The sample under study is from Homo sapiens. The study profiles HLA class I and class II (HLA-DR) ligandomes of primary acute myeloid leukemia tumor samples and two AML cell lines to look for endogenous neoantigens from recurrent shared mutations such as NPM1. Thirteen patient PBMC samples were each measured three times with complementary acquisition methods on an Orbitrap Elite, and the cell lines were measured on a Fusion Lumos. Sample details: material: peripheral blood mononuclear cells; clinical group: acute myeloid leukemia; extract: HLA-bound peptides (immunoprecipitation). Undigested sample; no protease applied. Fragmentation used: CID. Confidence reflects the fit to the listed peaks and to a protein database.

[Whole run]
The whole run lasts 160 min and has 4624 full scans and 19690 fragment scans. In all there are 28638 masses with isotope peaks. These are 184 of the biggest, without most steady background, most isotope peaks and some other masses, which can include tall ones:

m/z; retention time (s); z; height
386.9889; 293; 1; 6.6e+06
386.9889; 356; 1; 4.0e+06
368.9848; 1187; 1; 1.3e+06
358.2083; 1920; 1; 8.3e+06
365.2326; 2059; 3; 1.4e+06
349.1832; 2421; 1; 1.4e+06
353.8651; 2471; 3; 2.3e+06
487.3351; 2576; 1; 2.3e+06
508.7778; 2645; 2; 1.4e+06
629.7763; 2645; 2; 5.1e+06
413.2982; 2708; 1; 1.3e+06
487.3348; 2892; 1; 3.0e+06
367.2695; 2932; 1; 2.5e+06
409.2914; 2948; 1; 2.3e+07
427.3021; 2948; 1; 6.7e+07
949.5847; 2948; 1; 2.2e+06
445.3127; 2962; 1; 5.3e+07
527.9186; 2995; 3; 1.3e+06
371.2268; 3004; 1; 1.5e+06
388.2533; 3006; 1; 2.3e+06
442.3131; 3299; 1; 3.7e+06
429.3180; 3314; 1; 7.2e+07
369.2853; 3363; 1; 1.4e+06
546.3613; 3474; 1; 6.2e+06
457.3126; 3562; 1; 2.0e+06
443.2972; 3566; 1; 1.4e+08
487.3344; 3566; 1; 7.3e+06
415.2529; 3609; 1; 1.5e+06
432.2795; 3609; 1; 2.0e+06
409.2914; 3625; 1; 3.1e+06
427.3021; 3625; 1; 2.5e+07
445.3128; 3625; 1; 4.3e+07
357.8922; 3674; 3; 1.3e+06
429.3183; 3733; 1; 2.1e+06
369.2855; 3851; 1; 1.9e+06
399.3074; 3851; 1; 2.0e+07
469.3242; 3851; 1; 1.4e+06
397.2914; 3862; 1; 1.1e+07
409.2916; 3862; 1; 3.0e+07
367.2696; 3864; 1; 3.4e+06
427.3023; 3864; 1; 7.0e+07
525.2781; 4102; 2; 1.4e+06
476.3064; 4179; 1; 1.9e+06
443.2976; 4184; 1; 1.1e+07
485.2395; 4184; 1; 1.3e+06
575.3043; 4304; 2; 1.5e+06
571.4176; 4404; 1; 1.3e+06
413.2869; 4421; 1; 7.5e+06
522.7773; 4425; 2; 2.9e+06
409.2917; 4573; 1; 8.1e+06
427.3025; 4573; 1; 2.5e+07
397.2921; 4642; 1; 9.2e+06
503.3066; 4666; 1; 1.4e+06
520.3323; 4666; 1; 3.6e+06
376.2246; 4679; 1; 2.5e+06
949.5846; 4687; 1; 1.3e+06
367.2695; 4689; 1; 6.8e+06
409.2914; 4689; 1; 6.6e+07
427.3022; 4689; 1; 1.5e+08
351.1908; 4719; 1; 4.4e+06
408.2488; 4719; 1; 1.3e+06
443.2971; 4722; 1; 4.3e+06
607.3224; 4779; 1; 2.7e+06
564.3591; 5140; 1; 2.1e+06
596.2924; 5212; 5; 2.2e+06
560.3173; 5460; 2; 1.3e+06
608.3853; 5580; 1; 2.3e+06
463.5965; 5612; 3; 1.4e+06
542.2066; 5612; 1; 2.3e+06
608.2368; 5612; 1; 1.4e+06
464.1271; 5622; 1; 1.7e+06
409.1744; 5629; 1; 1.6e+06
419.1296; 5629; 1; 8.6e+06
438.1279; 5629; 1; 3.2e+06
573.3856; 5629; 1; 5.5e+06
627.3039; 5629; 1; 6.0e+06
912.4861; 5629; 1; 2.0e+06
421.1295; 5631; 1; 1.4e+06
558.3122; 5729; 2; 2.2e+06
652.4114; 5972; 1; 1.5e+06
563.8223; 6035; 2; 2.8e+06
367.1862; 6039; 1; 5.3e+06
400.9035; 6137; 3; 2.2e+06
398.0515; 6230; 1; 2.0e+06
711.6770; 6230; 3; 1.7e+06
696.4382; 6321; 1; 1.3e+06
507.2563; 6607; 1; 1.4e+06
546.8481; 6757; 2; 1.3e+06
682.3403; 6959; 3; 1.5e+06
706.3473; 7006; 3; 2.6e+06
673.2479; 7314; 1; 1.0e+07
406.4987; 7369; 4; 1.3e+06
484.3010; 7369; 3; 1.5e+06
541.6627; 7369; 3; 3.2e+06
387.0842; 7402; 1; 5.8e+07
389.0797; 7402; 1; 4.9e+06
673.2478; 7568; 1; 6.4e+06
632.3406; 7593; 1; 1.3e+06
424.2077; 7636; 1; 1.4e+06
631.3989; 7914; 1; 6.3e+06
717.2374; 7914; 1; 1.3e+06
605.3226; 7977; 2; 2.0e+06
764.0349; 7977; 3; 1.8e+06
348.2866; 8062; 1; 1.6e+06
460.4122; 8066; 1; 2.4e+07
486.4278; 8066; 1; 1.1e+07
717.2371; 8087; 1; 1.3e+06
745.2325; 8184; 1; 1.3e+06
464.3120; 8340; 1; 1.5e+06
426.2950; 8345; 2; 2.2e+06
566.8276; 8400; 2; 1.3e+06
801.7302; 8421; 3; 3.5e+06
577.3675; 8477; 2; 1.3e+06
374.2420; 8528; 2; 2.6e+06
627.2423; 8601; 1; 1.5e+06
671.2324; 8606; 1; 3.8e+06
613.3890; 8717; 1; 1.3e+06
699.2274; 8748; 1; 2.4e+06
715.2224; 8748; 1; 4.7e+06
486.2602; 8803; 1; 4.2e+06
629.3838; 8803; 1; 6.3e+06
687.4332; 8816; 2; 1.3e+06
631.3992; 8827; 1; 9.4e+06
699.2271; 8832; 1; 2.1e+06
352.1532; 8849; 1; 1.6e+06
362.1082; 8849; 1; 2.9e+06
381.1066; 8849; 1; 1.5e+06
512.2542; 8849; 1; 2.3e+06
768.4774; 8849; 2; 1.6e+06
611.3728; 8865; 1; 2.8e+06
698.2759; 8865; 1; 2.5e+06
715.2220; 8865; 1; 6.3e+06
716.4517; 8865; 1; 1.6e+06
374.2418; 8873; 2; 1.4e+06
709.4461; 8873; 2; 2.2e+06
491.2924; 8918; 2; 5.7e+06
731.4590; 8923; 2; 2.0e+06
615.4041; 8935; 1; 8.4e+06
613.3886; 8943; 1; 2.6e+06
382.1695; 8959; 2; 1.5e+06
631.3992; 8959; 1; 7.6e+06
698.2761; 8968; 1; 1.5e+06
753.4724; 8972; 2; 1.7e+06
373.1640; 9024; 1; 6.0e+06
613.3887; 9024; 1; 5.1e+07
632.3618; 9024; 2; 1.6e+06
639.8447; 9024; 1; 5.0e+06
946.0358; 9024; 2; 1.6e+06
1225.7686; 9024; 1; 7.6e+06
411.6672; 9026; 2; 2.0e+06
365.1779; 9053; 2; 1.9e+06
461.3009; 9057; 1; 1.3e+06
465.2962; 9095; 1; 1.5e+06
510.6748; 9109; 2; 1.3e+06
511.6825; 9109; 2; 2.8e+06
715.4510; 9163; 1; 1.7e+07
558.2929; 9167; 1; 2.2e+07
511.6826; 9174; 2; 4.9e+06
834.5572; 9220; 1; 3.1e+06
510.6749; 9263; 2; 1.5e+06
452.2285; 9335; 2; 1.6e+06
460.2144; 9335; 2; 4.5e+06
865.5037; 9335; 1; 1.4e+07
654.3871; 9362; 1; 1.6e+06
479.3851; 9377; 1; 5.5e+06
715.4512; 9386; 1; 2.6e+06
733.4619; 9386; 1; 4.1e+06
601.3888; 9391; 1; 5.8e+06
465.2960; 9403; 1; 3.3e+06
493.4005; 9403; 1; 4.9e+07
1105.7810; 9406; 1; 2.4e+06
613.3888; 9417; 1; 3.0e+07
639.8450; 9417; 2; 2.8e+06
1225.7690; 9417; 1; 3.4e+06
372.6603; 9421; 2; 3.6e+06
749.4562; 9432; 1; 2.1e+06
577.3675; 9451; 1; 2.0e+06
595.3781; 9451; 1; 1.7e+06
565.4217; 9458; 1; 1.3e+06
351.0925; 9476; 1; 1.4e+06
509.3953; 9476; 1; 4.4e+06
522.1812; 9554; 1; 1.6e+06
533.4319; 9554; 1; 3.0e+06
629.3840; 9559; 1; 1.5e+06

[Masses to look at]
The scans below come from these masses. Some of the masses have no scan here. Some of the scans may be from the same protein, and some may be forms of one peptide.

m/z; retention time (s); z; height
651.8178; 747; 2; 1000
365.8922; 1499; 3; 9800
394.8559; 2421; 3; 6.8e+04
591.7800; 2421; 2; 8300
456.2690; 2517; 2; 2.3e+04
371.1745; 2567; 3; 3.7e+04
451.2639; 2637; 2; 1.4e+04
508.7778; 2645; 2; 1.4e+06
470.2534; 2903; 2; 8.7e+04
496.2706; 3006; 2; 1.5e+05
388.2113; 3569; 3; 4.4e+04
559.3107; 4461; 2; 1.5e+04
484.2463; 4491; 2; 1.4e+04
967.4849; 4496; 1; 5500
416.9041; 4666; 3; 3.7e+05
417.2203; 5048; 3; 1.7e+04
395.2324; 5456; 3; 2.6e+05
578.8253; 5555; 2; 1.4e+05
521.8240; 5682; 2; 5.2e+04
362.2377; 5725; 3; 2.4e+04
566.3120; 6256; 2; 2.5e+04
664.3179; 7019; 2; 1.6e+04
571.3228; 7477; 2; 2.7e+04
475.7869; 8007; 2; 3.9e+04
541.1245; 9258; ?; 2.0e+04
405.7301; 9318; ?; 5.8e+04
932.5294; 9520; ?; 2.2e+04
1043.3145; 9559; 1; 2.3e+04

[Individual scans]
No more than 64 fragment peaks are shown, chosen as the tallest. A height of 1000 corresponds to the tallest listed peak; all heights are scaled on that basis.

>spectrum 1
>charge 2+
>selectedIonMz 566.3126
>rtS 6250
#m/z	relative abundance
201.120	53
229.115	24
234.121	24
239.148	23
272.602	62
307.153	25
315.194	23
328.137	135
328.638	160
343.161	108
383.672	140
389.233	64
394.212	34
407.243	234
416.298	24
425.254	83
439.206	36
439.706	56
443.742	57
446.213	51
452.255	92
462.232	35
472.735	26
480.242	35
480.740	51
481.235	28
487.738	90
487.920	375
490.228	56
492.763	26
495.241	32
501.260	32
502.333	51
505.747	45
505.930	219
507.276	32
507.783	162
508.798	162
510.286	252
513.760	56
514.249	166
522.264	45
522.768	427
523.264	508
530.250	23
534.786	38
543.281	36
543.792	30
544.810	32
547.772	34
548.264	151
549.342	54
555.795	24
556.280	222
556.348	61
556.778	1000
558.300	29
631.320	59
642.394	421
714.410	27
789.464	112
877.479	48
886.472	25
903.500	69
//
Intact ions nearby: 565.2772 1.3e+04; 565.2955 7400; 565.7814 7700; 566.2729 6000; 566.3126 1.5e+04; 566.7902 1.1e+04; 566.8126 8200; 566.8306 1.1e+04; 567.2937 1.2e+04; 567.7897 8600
Fragment assignments: a2 at 201.120; b2 at 229.115; b3 at 343.161; y3 at 416.298; y7-NH3++ at 443.742; y7++ at 452.255; a4 at 462.232; b4 at 490.228; y8++ at 508.798; y5 at 642.394; y6 at 789.464; y7-NH3 at 886.472; y7 at 903.500
Call: DLNFPEIKR [0.99]
Protein: Nucleolar complex protein 2 homolog (NOC2L, Q9Y3T9)

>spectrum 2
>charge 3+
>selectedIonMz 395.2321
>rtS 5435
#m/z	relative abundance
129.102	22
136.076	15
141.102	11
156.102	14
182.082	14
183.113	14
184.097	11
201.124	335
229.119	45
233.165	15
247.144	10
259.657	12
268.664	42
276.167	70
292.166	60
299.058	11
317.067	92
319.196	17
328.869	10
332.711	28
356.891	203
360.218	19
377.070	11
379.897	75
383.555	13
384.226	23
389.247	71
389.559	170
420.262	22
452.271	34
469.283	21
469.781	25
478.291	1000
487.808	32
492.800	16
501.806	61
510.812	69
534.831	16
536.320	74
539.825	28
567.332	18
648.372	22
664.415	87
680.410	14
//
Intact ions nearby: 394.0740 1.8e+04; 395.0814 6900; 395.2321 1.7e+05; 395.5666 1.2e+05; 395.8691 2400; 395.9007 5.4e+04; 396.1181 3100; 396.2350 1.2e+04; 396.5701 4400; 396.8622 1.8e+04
Fragment assignments: Y immonium at 136.076; a2 at 201.124; b2 at 229.119; y4-H2O++ at 259.657; y4++ at 268.664; y2 at 276.167; internal YK at 292.166; y7+++ at 319.196; y5++ at 332.711; y8+++ at 356.891; y3 at 389.247; precursor-NH3+++ at 389.559; internal YKK at 420.262; y7-H2O++ at 469.283; y7-NH3++ at 469.781; y7++ at 478.291; y8++ at 534.831; y4 at 536.320; internal YKKF at 567.332; b5 at 648.372; y5 at 664.415
Call: DIYKKFLTR [0.99]
Protein: Phosphatidylinositol-binding clathrin assembly protein (PICALM, Q13492)

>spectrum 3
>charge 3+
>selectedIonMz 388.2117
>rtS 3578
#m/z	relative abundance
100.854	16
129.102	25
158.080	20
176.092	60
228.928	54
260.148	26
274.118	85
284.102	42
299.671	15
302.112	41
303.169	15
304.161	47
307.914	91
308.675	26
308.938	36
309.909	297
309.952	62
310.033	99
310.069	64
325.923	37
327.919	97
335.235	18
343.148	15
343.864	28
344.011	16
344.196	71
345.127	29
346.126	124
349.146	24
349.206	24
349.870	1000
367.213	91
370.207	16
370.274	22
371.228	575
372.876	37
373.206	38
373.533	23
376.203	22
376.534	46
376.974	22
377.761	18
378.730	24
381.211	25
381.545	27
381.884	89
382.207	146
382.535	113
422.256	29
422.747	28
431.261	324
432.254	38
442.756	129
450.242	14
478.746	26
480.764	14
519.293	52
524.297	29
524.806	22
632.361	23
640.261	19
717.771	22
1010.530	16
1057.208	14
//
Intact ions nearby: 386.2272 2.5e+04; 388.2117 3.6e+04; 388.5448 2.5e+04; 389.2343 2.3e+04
Fragment assignments: y4++ at 260.148; a2 at 274.118; b2-H2O at 284.102; b2 at 302.112; y2 at 304.161; y8+++ at 349.870; y6++ at 367.213; precursor-H2O+++ at 382.207; precursor-NH3+++ at 382.535; y7-H2O++ at 422.256; y7-NH3++ at 422.747; y7++ at 431.261; y3 at 432.254; y4 at 519.293; y8++ at 524.297
Call: DWKTISKER [0.99]
Protein: Endophilin-B2 (SH3GLB2, Q9NR46)

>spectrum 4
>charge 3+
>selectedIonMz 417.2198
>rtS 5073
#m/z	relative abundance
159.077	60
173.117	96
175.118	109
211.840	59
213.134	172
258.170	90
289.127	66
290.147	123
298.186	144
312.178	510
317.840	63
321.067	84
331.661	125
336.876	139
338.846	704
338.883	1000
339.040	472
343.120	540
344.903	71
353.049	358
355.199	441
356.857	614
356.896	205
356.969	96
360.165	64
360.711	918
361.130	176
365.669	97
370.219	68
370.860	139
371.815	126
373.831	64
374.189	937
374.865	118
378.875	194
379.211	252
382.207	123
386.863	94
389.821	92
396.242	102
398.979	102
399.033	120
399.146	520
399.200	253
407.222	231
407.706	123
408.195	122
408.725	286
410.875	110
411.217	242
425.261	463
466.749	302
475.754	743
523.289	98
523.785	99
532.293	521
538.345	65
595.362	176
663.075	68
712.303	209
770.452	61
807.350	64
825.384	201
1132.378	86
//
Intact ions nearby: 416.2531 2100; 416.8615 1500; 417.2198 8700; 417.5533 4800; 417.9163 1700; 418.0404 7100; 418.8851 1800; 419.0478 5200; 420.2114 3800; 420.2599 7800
Fragment assignments: a2 at 159.077; y1 at 175.118; y3++ at 213.134; y5++ at 298.186; y2 at 312.178; y6-NH3++ at 355.199; y10+++ at 378.875; y10+++ isotope at 379.211; y7++ at 407.222; precursor-H2O+++ at 411.217; y3 at 425.261; y8-H2O++ at 466.749; y8++ at 475.754; y9-H2O++ at 523.289; y9-NH3++ at 523.785; y9++ at 532.293; y4 at 538.345; y5 at 595.362; b7 at 712.303; b8 at 825.384
Call: DAIHSMGLIHR [0.99]
Protein: Rho-associated protein kinase 2 (ROCK2, O75116)

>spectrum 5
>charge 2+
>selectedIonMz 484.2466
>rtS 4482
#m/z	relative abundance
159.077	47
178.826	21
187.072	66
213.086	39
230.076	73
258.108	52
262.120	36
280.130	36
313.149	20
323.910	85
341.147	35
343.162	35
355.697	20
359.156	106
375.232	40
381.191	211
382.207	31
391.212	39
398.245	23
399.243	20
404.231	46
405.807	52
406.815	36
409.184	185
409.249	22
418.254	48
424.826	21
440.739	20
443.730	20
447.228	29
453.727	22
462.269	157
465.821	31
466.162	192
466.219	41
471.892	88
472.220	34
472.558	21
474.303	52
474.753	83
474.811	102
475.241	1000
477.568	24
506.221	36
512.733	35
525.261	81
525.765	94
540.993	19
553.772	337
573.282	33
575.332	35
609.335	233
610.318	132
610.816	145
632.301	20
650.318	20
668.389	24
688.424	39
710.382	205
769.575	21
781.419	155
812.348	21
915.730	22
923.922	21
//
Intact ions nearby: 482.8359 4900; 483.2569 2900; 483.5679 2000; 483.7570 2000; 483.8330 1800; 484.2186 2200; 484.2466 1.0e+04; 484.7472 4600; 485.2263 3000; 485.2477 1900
Fragment assignments: a2 at 159.077; b2 at 187.072; b3 at 258.108; b4-H2O at 341.147; y6++ at 355.697; b4 at 359.156; y3 at 375.232; y7-H2O++ at 382.207; y7++ at 391.212; y4 at 462.269; precursor-H2O++ at 475.241; b5 at 506.221; y5 at 609.335; y6 at 710.382; y7 at 781.419
Call: DAATFSSLR [0.99]
Protein: Protein bicaudal D homolog 1 (BICD1, Q96G01) (or a close relative)

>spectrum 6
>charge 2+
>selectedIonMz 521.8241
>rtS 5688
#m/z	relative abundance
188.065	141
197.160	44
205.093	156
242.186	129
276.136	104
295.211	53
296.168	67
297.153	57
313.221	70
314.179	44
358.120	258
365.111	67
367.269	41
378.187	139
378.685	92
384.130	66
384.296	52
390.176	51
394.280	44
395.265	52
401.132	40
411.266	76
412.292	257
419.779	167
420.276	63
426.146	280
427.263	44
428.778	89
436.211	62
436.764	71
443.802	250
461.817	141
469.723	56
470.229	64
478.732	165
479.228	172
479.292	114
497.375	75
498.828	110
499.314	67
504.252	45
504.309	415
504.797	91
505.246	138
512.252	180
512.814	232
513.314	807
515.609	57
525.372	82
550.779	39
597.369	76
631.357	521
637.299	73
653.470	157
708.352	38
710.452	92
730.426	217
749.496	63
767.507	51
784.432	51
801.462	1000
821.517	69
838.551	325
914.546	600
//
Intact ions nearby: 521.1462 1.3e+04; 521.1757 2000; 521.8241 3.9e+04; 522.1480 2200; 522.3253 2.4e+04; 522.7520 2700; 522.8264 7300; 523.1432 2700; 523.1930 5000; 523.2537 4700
Fragment assignments: b2 at 242.186; y2 at 276.136; b3-H2O at 295.211; b3 at 313.221; internal KNA at 314.179; a4 at 384.296; y3 at 390.176; b4-H2O at 394.280; b4-NH3 at 395.265; b8-NH3++ at 411.266; b4 at 412.292; b8++ at 419.779; internal IKNA at 427.263; precursor-H2O++ at 512.814; precursor-NH3++ at 513.314; b5 at 525.372; y5 at 631.357; b6 at 653.470; y6 at 730.426; b7-H2O at 749.496; b7 at 767.507; y7-NH3 at 784.432; y7 at 801.462; b8-NH3 at 821.517; b8 at 838.551; y8 at 914.546
Call: KLAVIKNAW [0.99]
Protein: 4'-phosphopantetheine phosphatase (PANK4, Q9NVE7)

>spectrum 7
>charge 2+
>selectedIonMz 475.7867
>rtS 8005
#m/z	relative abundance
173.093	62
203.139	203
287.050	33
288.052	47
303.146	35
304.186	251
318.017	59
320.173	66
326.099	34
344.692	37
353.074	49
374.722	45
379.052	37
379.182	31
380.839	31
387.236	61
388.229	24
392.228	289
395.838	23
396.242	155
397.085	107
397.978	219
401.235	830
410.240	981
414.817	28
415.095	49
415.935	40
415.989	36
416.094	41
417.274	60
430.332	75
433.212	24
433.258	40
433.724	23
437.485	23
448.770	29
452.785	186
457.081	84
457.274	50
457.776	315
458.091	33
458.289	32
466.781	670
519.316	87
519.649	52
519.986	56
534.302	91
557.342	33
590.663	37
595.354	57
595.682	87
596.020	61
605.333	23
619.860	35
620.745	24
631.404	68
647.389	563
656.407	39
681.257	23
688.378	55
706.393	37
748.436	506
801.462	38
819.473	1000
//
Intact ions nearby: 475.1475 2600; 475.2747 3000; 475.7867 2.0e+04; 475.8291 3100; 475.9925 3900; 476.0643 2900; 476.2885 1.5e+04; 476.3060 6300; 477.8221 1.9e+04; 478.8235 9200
Fragment assignments: internal TA at 173.093; y2 at 203.139; b2-NH3 at 303.146; y3 at 304.186; b2 at 320.173; b6++ at 374.722; b7-H2O++ at 401.235; b7++ at 410.240; y4 at 417.274; b3 at 433.258; precursor-H2O++ at 466.781; b4 at 534.302; y6 at 631.404; b5 at 647.389; b6 at 748.436; b7-H2O at 801.462; b7 at 819.473
Call: YRLTITAL [0.99]
Protein: MORC family CW-type zinc finger protein 3 (MORC3, Q14149)

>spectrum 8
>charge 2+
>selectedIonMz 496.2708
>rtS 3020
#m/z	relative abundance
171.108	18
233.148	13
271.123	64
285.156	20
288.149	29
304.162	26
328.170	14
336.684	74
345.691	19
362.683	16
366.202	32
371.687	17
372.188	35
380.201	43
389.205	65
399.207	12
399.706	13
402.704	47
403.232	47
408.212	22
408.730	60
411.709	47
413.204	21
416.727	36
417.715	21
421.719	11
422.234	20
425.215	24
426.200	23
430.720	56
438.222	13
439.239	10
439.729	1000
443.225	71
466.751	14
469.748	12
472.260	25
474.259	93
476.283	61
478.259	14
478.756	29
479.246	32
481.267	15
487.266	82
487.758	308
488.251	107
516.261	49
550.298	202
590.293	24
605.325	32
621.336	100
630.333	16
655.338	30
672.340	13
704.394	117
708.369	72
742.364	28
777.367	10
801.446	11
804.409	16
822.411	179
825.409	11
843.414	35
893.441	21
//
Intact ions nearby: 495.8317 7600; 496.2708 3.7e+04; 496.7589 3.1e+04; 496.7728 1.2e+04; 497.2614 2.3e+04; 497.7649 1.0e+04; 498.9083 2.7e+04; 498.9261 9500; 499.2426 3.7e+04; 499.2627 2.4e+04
Fragment assignments: y2 at 233.148; b2-NH3 at 271.123; b2 at 288.149; b5-NH3++ at 328.170; b5++ at 336.684; b6-NH3++ at 371.687; b6++ at 380.201; b7-H2O++ at 421.719; y7-NH3++ at 422.234; b7++ at 430.720; y4 at 476.283; precursor-H2O++ at 487.266; precursor-NH3++ at 487.758; b4 at 516.261; y5 at 605.325; b5-NH3 at 655.338; y6 at 704.394; b6-NH3 at 742.364; b7-NH3 at 843.414
Call: MRVERSTL [0.99]
Protein: Zinc finger matrin-type protein 2 (ZMAT2, Q96NC0)
Likely interfering peptide: VANSAFVER (2+, m/z 496.76): b3 at 285.156; y2 at 304.162; b4 at 372.188; y3 at 403.232; b5 at 443.225; y4 at 550.298; b6 at 590.293; y5 at 621.336; y6 at 708.369; y7 at 822.411

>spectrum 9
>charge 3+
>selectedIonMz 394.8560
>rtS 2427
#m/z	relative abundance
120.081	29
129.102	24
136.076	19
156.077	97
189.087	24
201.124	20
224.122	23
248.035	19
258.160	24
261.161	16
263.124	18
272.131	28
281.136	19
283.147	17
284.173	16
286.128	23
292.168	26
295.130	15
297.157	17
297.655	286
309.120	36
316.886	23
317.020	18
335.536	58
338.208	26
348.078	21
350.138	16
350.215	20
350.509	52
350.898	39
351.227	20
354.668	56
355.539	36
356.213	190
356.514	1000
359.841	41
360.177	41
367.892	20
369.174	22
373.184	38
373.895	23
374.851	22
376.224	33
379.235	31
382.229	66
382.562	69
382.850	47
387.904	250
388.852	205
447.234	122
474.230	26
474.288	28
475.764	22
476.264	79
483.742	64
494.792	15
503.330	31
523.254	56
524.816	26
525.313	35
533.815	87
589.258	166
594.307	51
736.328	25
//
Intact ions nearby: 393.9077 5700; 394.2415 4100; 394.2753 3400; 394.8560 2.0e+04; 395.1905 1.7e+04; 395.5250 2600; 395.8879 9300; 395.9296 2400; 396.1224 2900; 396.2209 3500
Fragment assignments: F immonium at 120.081; Y immonium at 136.076; y1 at 156.077; a2 at 189.087; y3++ at 224.122; y2 at 284.173; b5-H2O++ at 286.128; b5++ at 295.130; y4++ at 297.655; y8+++ at 356.514; b3 at 373.184; precursor-H2O+++ at 388.852; y3 at 447.234; internal TRSE at 474.230; y7++ at 483.742; b5 at 589.258; y4 at 594.307; b6 at 736.328
Call: DTRSEFYKH [0.99]
Protein: Actin-related protein 2 (ACTR2, P61160)

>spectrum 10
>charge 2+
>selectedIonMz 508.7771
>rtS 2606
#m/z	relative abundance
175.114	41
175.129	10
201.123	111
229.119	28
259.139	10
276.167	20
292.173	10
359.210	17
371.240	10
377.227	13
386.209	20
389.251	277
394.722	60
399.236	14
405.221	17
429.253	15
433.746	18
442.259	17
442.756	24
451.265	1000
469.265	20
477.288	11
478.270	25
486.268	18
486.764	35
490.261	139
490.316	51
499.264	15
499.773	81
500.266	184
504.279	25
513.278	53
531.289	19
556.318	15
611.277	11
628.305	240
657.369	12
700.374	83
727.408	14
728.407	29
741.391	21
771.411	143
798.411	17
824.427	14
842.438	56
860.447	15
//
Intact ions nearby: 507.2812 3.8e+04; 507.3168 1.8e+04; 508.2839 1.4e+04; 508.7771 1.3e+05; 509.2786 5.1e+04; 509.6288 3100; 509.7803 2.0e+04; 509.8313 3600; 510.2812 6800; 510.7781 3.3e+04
Fragment assignments: a2 at 201.123; b2 at 229.119; y2-NH3 at 259.139; y2 at 276.167; y3-H2O at 371.240; y7-NH3++ at 386.209; y3 at 389.251; y7++ at 394.722; y8-H2O++ at 442.259; y8++ at 451.265; y4-H2O at 486.268; precursor-H2O++ at 499.773; precursor-NH3++ at 500.266; y4 at 504.279; b5 at 513.278; b6-NH3 at 611.277; b6 at 628.305; y6-NH3 at 700.374; b7 at 741.391; y7-NH3 at 771.411; b8-H2O at 824.427; b8 at 842.438
Call: DIAGRDITR [0.99]
Protein: Actin-related protein 2 (ACTR2, P61160)

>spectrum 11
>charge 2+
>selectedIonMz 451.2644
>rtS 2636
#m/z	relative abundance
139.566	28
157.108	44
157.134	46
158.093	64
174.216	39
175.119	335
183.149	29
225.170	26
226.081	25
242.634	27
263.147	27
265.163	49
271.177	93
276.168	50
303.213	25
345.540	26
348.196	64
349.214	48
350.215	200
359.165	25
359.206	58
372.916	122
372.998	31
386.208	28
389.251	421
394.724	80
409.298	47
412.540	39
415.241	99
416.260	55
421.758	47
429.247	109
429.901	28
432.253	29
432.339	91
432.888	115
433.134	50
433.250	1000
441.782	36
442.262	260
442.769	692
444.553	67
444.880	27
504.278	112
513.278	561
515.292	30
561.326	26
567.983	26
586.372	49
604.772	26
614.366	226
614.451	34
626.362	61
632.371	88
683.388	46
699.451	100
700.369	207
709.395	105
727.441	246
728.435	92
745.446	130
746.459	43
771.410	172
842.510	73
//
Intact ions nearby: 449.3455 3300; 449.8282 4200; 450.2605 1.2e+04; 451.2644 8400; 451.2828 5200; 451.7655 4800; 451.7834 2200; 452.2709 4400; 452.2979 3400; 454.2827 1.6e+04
Compared with scan 10, the neutral mass is about 115.03 Da lighter. Shared peaks include scan 10's y2, y3, y4 and y7++. Moved by the same mass: that scan's b6 to 513.278 (b5 here), b7 to 626.362 (b6 here).
Fragment assignments: y1-H2O at 157.108; a2 at 157.134; y1-NH3 at 158.093; y1 at 175.119; y2 at 276.168; y6++ at 359.206; y7-NH3++ at 386.208; y3 at 389.251; y7++ at 394.724; precursor-H2O++ at 442.262; y4 at 504.278; b5 at 513.278; b6 at 626.362; y6-NH3 at 700.369; b7-H2O at 709.395; y7-NH3 at 771.410
Call: IAGRDITR [0.99]
Protein: Actin-related protein 2 (ACTR2, P61160)

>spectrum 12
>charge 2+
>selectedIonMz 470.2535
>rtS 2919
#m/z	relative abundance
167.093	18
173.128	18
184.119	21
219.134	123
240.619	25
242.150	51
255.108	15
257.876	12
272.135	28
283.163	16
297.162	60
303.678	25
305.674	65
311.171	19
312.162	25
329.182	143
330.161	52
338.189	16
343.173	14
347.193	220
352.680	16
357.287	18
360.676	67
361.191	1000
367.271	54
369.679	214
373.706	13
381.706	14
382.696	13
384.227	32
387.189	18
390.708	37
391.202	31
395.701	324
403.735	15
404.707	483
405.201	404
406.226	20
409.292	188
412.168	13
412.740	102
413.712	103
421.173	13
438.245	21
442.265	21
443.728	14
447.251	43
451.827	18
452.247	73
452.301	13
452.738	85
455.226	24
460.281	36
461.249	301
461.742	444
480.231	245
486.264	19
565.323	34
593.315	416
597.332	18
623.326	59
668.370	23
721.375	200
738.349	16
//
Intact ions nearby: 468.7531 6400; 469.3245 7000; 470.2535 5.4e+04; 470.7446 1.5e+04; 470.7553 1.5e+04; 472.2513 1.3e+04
Fragment assignments: y2 at 219.134; b4++ at 240.619; internal IQ at 242.150; b2-NH3 at 255.108; b2 at 272.135; b5++ at 297.162; y3-H2O at 329.182; b3 at 343.173; y3 at 347.193; b6-NH3++ at 352.680; b6++ at 361.191; b7-H2O++ at 395.701; y7-H2O++ at 403.735; b7++ at 404.707; y7++ at 412.740; y4-H2O at 442.265; y4 at 460.281; precursor-H2O++ at 461.249; precursor-NH3++ at 461.742; b4 at 480.231; a5 at 565.323; b5 at 593.315; y5 at 597.332; y6 at 668.370; b6 at 721.375
Call: DRAHIQSL [0.99]
Protein: Menin (MEN1, O00255)
Likely interfering peptide: ERSLHDAL (2+, m/z 470.75): y4 at 455.226; b4 at 486.264; b5 at 623.326; b6 at 738.349

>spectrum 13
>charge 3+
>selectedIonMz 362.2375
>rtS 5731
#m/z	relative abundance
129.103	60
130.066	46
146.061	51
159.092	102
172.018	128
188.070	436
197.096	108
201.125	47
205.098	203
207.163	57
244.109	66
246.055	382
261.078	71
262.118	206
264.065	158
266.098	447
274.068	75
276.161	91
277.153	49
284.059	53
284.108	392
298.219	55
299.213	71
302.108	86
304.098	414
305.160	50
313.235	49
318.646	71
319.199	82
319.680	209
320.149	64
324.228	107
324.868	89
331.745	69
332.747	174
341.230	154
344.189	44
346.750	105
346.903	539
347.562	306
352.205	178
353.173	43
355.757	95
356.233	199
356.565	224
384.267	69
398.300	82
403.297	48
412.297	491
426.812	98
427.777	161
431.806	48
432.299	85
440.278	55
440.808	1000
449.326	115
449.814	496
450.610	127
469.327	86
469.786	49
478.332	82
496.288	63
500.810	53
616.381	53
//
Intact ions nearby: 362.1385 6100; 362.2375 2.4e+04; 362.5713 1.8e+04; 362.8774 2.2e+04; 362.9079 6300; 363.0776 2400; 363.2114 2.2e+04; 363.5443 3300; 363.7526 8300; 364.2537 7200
Fragment assignments: W immonium at 159.092; y1 at 205.098; y2-H2O at 244.109; y2 at 262.118; b5++ at 299.213; a3 at 313.235; b3 at 341.230; b6-H2O++ at 346.750; b6++ at 355.757; precursor-H2O+++ at 356.233; precursor-NH3+++ at 356.565; b7++ at 412.297; b8-H2O++ at 431.806; b8-NH3++ at 432.299; b8++ at 440.808; b4 at 469.327; y5 at 616.381
Call: RLAKKLLGW [0.99]
Protein: Polyprenol dehydrogenase (DHRSX, Q8N5I4)

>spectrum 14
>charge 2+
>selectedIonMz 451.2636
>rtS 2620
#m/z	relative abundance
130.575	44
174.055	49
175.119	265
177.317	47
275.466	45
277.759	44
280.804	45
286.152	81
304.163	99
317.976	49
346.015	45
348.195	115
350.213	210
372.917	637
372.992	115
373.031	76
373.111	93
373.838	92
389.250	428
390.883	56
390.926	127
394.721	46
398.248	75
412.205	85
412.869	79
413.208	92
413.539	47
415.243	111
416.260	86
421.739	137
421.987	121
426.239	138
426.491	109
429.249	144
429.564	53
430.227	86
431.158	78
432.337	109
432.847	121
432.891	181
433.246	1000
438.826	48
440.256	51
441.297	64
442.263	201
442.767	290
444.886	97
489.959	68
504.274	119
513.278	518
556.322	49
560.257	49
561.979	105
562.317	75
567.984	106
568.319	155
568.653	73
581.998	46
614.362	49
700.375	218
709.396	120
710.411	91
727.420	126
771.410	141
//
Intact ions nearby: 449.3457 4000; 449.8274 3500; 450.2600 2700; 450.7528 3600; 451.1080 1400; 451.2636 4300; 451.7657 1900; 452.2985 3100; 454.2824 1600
Same precursor as scan 11 and at about the same time. The peaks in common include that scan's b5, y1, y3, y4 and y7++.
Fragment assignments: y1 at 175.119; y3 at 389.250; y7++ at 394.721; b4 at 398.248; precursor-H2O++ at 442.263; y4 at 504.274; b5 at 513.278; y6-NH3 at 700.375; b7-H2O at 709.396; y7-NH3 at 771.410
Call: IAGRDITR [0.95]
Protein: Actin-related protein 2 (ACTR2, P61160)

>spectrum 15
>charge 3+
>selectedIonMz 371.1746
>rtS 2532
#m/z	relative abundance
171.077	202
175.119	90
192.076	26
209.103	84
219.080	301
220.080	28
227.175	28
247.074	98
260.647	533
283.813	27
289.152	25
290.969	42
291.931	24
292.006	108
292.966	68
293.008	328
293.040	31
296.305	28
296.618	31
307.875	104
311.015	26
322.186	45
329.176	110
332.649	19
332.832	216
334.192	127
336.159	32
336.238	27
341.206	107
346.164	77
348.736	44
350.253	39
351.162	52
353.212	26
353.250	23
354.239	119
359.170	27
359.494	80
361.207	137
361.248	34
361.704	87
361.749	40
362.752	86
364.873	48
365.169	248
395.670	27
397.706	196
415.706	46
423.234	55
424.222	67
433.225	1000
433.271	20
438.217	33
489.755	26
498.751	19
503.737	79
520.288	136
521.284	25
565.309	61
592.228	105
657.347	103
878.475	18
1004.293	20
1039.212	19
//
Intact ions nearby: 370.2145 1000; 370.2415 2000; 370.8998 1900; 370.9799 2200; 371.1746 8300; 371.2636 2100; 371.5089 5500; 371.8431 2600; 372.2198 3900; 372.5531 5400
Fragment assignments: y1 at 175.119; internal AH at 209.103; a2 at 219.080; b2 at 247.074; y4++ at 260.647; y7+++ at 289.152; b5++ at 296.618; y2 at 322.186; y5++ at 329.176; y8+++ at 332.832; internal AHH at 346.164; precursor-H2O+++ at 365.169; b7++ at 395.670; y6++ at 397.706; y3 at 423.234; y7-H2O++ at 424.222; y7++ at 433.225; y4 at 520.288; b5 at 592.228; y5 at 657.347
Call: DMAHHPTFR [0.99]
Protein: Lethal(3)malignant brain tumor-like protein 2 (L3MBTL2, Q969R5)

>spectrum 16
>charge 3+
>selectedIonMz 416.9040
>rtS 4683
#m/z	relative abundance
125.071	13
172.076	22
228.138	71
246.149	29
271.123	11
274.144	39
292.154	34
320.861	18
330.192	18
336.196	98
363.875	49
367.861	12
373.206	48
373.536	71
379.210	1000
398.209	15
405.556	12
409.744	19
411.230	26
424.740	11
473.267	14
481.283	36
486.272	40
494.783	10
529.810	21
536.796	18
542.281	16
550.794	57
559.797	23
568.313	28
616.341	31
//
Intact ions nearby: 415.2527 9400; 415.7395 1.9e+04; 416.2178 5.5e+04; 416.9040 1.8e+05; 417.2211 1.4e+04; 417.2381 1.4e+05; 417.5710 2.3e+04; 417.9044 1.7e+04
Fragment assignments: b2-NH3 at 271.123; precursor-NH3+++ at 411.230; y7++ at 481.283; b7-NH3++ at 486.272; b7++ at 494.783; b8-NH3++ at 550.794
Call: MRFLRRQEL [0.90]
Protein: Serine/threonine-protein kinase 10 (STK10, O94804)

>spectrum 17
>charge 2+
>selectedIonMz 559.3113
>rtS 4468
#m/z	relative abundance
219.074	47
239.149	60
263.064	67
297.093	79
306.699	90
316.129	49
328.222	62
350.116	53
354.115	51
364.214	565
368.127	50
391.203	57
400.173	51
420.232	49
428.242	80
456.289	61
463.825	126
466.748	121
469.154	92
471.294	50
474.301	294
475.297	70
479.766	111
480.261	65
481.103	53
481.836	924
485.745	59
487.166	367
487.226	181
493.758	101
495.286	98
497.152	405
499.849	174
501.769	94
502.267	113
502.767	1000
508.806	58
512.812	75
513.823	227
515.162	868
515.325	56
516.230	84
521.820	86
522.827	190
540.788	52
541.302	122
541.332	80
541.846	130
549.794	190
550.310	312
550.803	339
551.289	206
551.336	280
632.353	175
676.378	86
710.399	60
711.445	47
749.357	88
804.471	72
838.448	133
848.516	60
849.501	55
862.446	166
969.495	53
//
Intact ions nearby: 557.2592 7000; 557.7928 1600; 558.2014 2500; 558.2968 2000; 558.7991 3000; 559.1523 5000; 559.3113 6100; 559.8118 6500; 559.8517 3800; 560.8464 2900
Fragment assignments: b2-NH3 at 239.149; b5++ at 306.699; b6++ at 364.214; y3 at 391.203; b7++ at 428.242; b4 at 456.289; internal SRDQ at 487.226; b8++ at 493.758; precursor-H2O++ at 550.310; precursor-NH3++ at 550.803; b6-NH3 at 710.399; y6 at 749.357; b7-NH3 at 838.448; y7 at 862.446; b8-NH3 at 969.495
Call: VRLSRDQML [0.99]
Protein: Serine/threonine-protein phosphatase 6 regulatory subunit 3 (PPP6R3, Q5H9R7)

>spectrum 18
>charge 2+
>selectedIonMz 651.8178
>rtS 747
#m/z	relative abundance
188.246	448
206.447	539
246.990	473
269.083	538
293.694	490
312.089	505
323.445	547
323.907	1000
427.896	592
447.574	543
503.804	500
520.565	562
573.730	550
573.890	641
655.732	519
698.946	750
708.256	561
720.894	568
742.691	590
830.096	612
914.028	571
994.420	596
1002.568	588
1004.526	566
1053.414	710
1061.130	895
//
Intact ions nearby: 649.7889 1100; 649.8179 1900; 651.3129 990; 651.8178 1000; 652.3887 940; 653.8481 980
Fragment assignments: none made
Call: not identified

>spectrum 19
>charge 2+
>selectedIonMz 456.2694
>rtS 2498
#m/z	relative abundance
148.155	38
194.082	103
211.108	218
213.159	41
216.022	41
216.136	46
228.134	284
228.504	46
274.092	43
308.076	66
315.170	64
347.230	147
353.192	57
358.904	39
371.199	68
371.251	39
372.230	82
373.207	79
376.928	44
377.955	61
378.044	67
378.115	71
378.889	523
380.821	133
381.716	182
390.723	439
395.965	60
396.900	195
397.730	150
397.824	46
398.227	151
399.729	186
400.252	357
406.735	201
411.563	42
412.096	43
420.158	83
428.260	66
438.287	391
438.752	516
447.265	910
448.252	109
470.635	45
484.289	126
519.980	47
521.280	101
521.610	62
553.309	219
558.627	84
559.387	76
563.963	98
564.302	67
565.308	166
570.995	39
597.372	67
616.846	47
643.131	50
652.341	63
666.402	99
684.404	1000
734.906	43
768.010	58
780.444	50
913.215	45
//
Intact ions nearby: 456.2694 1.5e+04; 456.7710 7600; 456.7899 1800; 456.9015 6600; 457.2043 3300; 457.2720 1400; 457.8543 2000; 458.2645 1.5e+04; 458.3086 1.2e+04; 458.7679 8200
Fragment assignments: b2-NH3 at 211.108; internal SK at 216.136; b2 at 228.134; b3 at 315.170; y3 at 347.230; internal HSK at 353.192; b7-H2O++ at 381.716; b7++ at 390.723; y7-H2O++ at 397.730; y7-NH3++ at 398.227; y7++ at 406.735; precursor-H2O++ at 447.265; y4 at 484.289; b5 at 565.308; y5 at 597.372; b6 at 652.341; y6-H2O at 666.402; y6 at 684.404; b7 at 780.444
Call: VQSLHSKL [0.95]
Protein: Kinectin (KTN1, Q86UP2)

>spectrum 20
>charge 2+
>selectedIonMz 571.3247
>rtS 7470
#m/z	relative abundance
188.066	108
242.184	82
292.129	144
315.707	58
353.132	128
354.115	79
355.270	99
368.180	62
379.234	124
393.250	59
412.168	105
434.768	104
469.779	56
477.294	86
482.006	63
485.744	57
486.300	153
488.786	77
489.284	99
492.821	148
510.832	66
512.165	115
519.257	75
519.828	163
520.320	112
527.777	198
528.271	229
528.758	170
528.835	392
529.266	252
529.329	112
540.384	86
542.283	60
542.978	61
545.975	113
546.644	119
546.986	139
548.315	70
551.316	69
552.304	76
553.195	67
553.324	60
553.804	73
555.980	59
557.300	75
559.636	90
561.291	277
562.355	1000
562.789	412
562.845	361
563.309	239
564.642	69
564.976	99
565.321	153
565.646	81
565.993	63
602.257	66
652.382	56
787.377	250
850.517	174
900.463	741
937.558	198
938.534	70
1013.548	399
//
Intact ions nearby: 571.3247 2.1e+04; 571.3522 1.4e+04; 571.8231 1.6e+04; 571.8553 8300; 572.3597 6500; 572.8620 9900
Fragment assignments: b2 at 242.184; y2 at 292.129; b3 at 355.270; b5 at 540.384; y4 at 602.257; y6 at 787.377; b7 at 850.517; y7 at 900.463; b8 at 937.558; y8 at 1013.548
Call: KILGKFYSW [0.99]
Protein: Transmembrane protein 135 (TMEM135, Q86UB9)

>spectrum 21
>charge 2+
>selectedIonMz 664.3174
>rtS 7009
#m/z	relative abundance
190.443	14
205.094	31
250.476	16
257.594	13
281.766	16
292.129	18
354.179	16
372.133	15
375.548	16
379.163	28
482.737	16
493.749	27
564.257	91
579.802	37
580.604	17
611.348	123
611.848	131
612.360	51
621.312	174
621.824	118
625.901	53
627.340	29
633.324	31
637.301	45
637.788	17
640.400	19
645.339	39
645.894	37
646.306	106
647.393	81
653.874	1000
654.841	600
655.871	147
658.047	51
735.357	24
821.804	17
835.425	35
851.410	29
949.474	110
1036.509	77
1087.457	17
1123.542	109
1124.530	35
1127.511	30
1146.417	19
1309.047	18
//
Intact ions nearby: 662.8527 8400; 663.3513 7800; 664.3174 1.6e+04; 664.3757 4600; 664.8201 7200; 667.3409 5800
Fragment assignments: y1 at 205.094; y2 at 292.129; y3 at 379.163; y9++ at 564.257; b5 at 633.324; b7 at 835.425; y7 at 851.410; b8 at 949.474; b9 at 1036.509; b10 at 1123.542; y9 at 1127.511
Call: SLFERTTNSSW [0.99]
Protein: Phosphatidylinositol-binding clathrin assembly protein (PICALM, Q13492)

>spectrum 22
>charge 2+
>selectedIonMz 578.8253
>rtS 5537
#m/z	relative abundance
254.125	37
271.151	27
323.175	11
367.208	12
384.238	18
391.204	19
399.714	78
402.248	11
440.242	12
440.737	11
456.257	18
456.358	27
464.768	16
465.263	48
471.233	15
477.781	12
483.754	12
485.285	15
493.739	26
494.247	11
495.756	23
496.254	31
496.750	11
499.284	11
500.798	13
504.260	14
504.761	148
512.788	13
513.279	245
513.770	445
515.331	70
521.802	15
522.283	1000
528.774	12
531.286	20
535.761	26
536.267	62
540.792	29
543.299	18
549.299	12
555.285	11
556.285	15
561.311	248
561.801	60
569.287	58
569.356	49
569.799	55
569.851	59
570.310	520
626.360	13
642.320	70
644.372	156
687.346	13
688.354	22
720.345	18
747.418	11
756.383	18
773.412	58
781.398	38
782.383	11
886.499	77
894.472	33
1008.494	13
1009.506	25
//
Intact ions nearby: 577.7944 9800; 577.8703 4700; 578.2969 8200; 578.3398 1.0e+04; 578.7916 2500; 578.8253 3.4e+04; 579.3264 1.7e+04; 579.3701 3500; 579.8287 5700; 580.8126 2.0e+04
Fragment assignments: b2-NH3 at 254.125; b2 at 271.151; b3-NH3 at 367.208; b3 at 384.238; b6-NH3++ at 391.204; b6++ at 399.714; b7++ at 456.257; a4 at 485.285; b4-NH3 at 496.254; b8-NH3++ at 504.761; b4 at 513.279; y4 at 515.331; y8++ at 521.802; precursor-NH3++ at 570.310; y5-H2O at 626.360; b5 at 642.320; y5 at 644.372; y6-NH3 at 756.383; y6 at 773.412; b6-NH3 at 781.398; y7 at 886.499; b7-NH3 at 894.472
Call: NRIEERLNL [0.99]
Protein: DNA mismatch repair protein Msh2 (MSH2, P43246)

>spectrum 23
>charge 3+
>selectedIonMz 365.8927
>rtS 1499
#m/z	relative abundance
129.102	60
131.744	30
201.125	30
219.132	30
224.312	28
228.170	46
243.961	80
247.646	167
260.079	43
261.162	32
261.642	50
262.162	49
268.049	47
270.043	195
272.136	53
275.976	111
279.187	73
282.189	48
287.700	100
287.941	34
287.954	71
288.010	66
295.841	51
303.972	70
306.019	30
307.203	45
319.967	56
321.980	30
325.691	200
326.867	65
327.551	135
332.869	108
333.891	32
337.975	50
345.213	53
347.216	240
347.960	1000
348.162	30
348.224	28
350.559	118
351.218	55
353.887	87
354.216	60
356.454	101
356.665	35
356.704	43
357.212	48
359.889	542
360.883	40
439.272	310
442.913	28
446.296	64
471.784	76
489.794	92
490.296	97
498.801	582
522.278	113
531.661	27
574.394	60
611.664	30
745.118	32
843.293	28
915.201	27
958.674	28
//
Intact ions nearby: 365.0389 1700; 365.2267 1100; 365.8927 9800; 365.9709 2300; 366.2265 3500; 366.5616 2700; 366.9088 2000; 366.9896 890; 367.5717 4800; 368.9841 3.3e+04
Fragment assignments: y2-H2O at 201.125; y2 at 219.132; b4++ at 261.642; b2 at 272.136; y5-NH3++ at 279.187; y5++ at 287.700; b5++ at 325.691; y8+++ at 327.551; precursor-H2O+++ at 359.889; b7++ at 439.272; y4 at 446.296; b8++ at 489.794; b8++ isotope at 490.296; b4 at 522.278; y5 at 574.394
Call: DRLHKVKTV [0.99]
Protein: Trafficking protein particle complex subunit 12 (TRAPPC12, Q8WVT3)

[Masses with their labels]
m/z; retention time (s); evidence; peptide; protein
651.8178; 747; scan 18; unassigned; -
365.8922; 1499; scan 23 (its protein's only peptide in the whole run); DRLHKVKTV; TRAPPC12 (rests on one peptide)
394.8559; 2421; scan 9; DTRSEFYKH; ACTR2
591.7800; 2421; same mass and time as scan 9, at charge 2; DTRSEFYKH; ACTR2
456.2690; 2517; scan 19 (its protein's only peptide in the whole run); VQSLHSKL; KTN1 (rests on one peptide)
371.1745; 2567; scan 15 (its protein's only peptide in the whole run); DMAHHPTFR; L3MBTL2 (rests on one peptide)
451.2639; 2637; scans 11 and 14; IAGRDITR; ACTR2
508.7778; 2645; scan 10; DIAGRDITR; ACTR2
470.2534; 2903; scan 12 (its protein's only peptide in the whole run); DRAHIQSL; MEN1 (rests on one peptide)
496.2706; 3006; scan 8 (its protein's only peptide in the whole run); MRVERSTL; ZMAT2 (rests on one peptide)
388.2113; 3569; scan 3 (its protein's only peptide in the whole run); DWKTISKER; SH3GLB2 (rests on one peptide)
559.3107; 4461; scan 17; VRLSRDQML; PPP6R3
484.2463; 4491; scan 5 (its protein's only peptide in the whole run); DAATFSSLR; BICD1 (or a close relative) (rests on one peptide)
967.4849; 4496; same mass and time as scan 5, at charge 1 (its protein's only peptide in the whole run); DAATFSSLR; BICD1 (or a close relative) (rests on one peptide)
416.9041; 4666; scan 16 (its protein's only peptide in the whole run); MRFLRRQEL; STK10 (rests on one peptide)
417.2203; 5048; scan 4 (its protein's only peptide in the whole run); DAIHSMGLIHR; ROCK2 (rests on one peptide)
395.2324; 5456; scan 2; DIYKKFLTR; PICALM
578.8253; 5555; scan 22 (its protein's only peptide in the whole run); NRIEERLNL; MSH2 (rests on one peptide)
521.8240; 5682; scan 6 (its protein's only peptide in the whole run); KLAVIKNAW; PANK4 (rests on one peptide)
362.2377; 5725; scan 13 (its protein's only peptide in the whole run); RLAKKLLGW; DHRSX (rests on one peptide)
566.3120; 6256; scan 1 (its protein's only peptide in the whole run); DLNFPEIKR; NOC2L (rests on one peptide)
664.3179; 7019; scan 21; SLFERTTNSSW; PICALM
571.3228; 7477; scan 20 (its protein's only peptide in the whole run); KILGKFYSW; TMEM135 (rests on one peptide)
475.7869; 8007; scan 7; YRLTITAL; MORC3
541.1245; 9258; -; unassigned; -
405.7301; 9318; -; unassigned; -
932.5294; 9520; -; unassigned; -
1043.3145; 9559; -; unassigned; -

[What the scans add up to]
- Scans 2 and 21: 2 peptides of Phosphatidylinositol-binding clathrin assembly protein (PICALM, Q13492). These scans cover residues 62-72 and 235-243 of its 652 residues.
- Scans 9, 10, 11 and 14: 3 peptides of Actin-related protein 2 (ACTR2, P61160). These scans cover residues 183-191 and 292-300 of its 394 residues.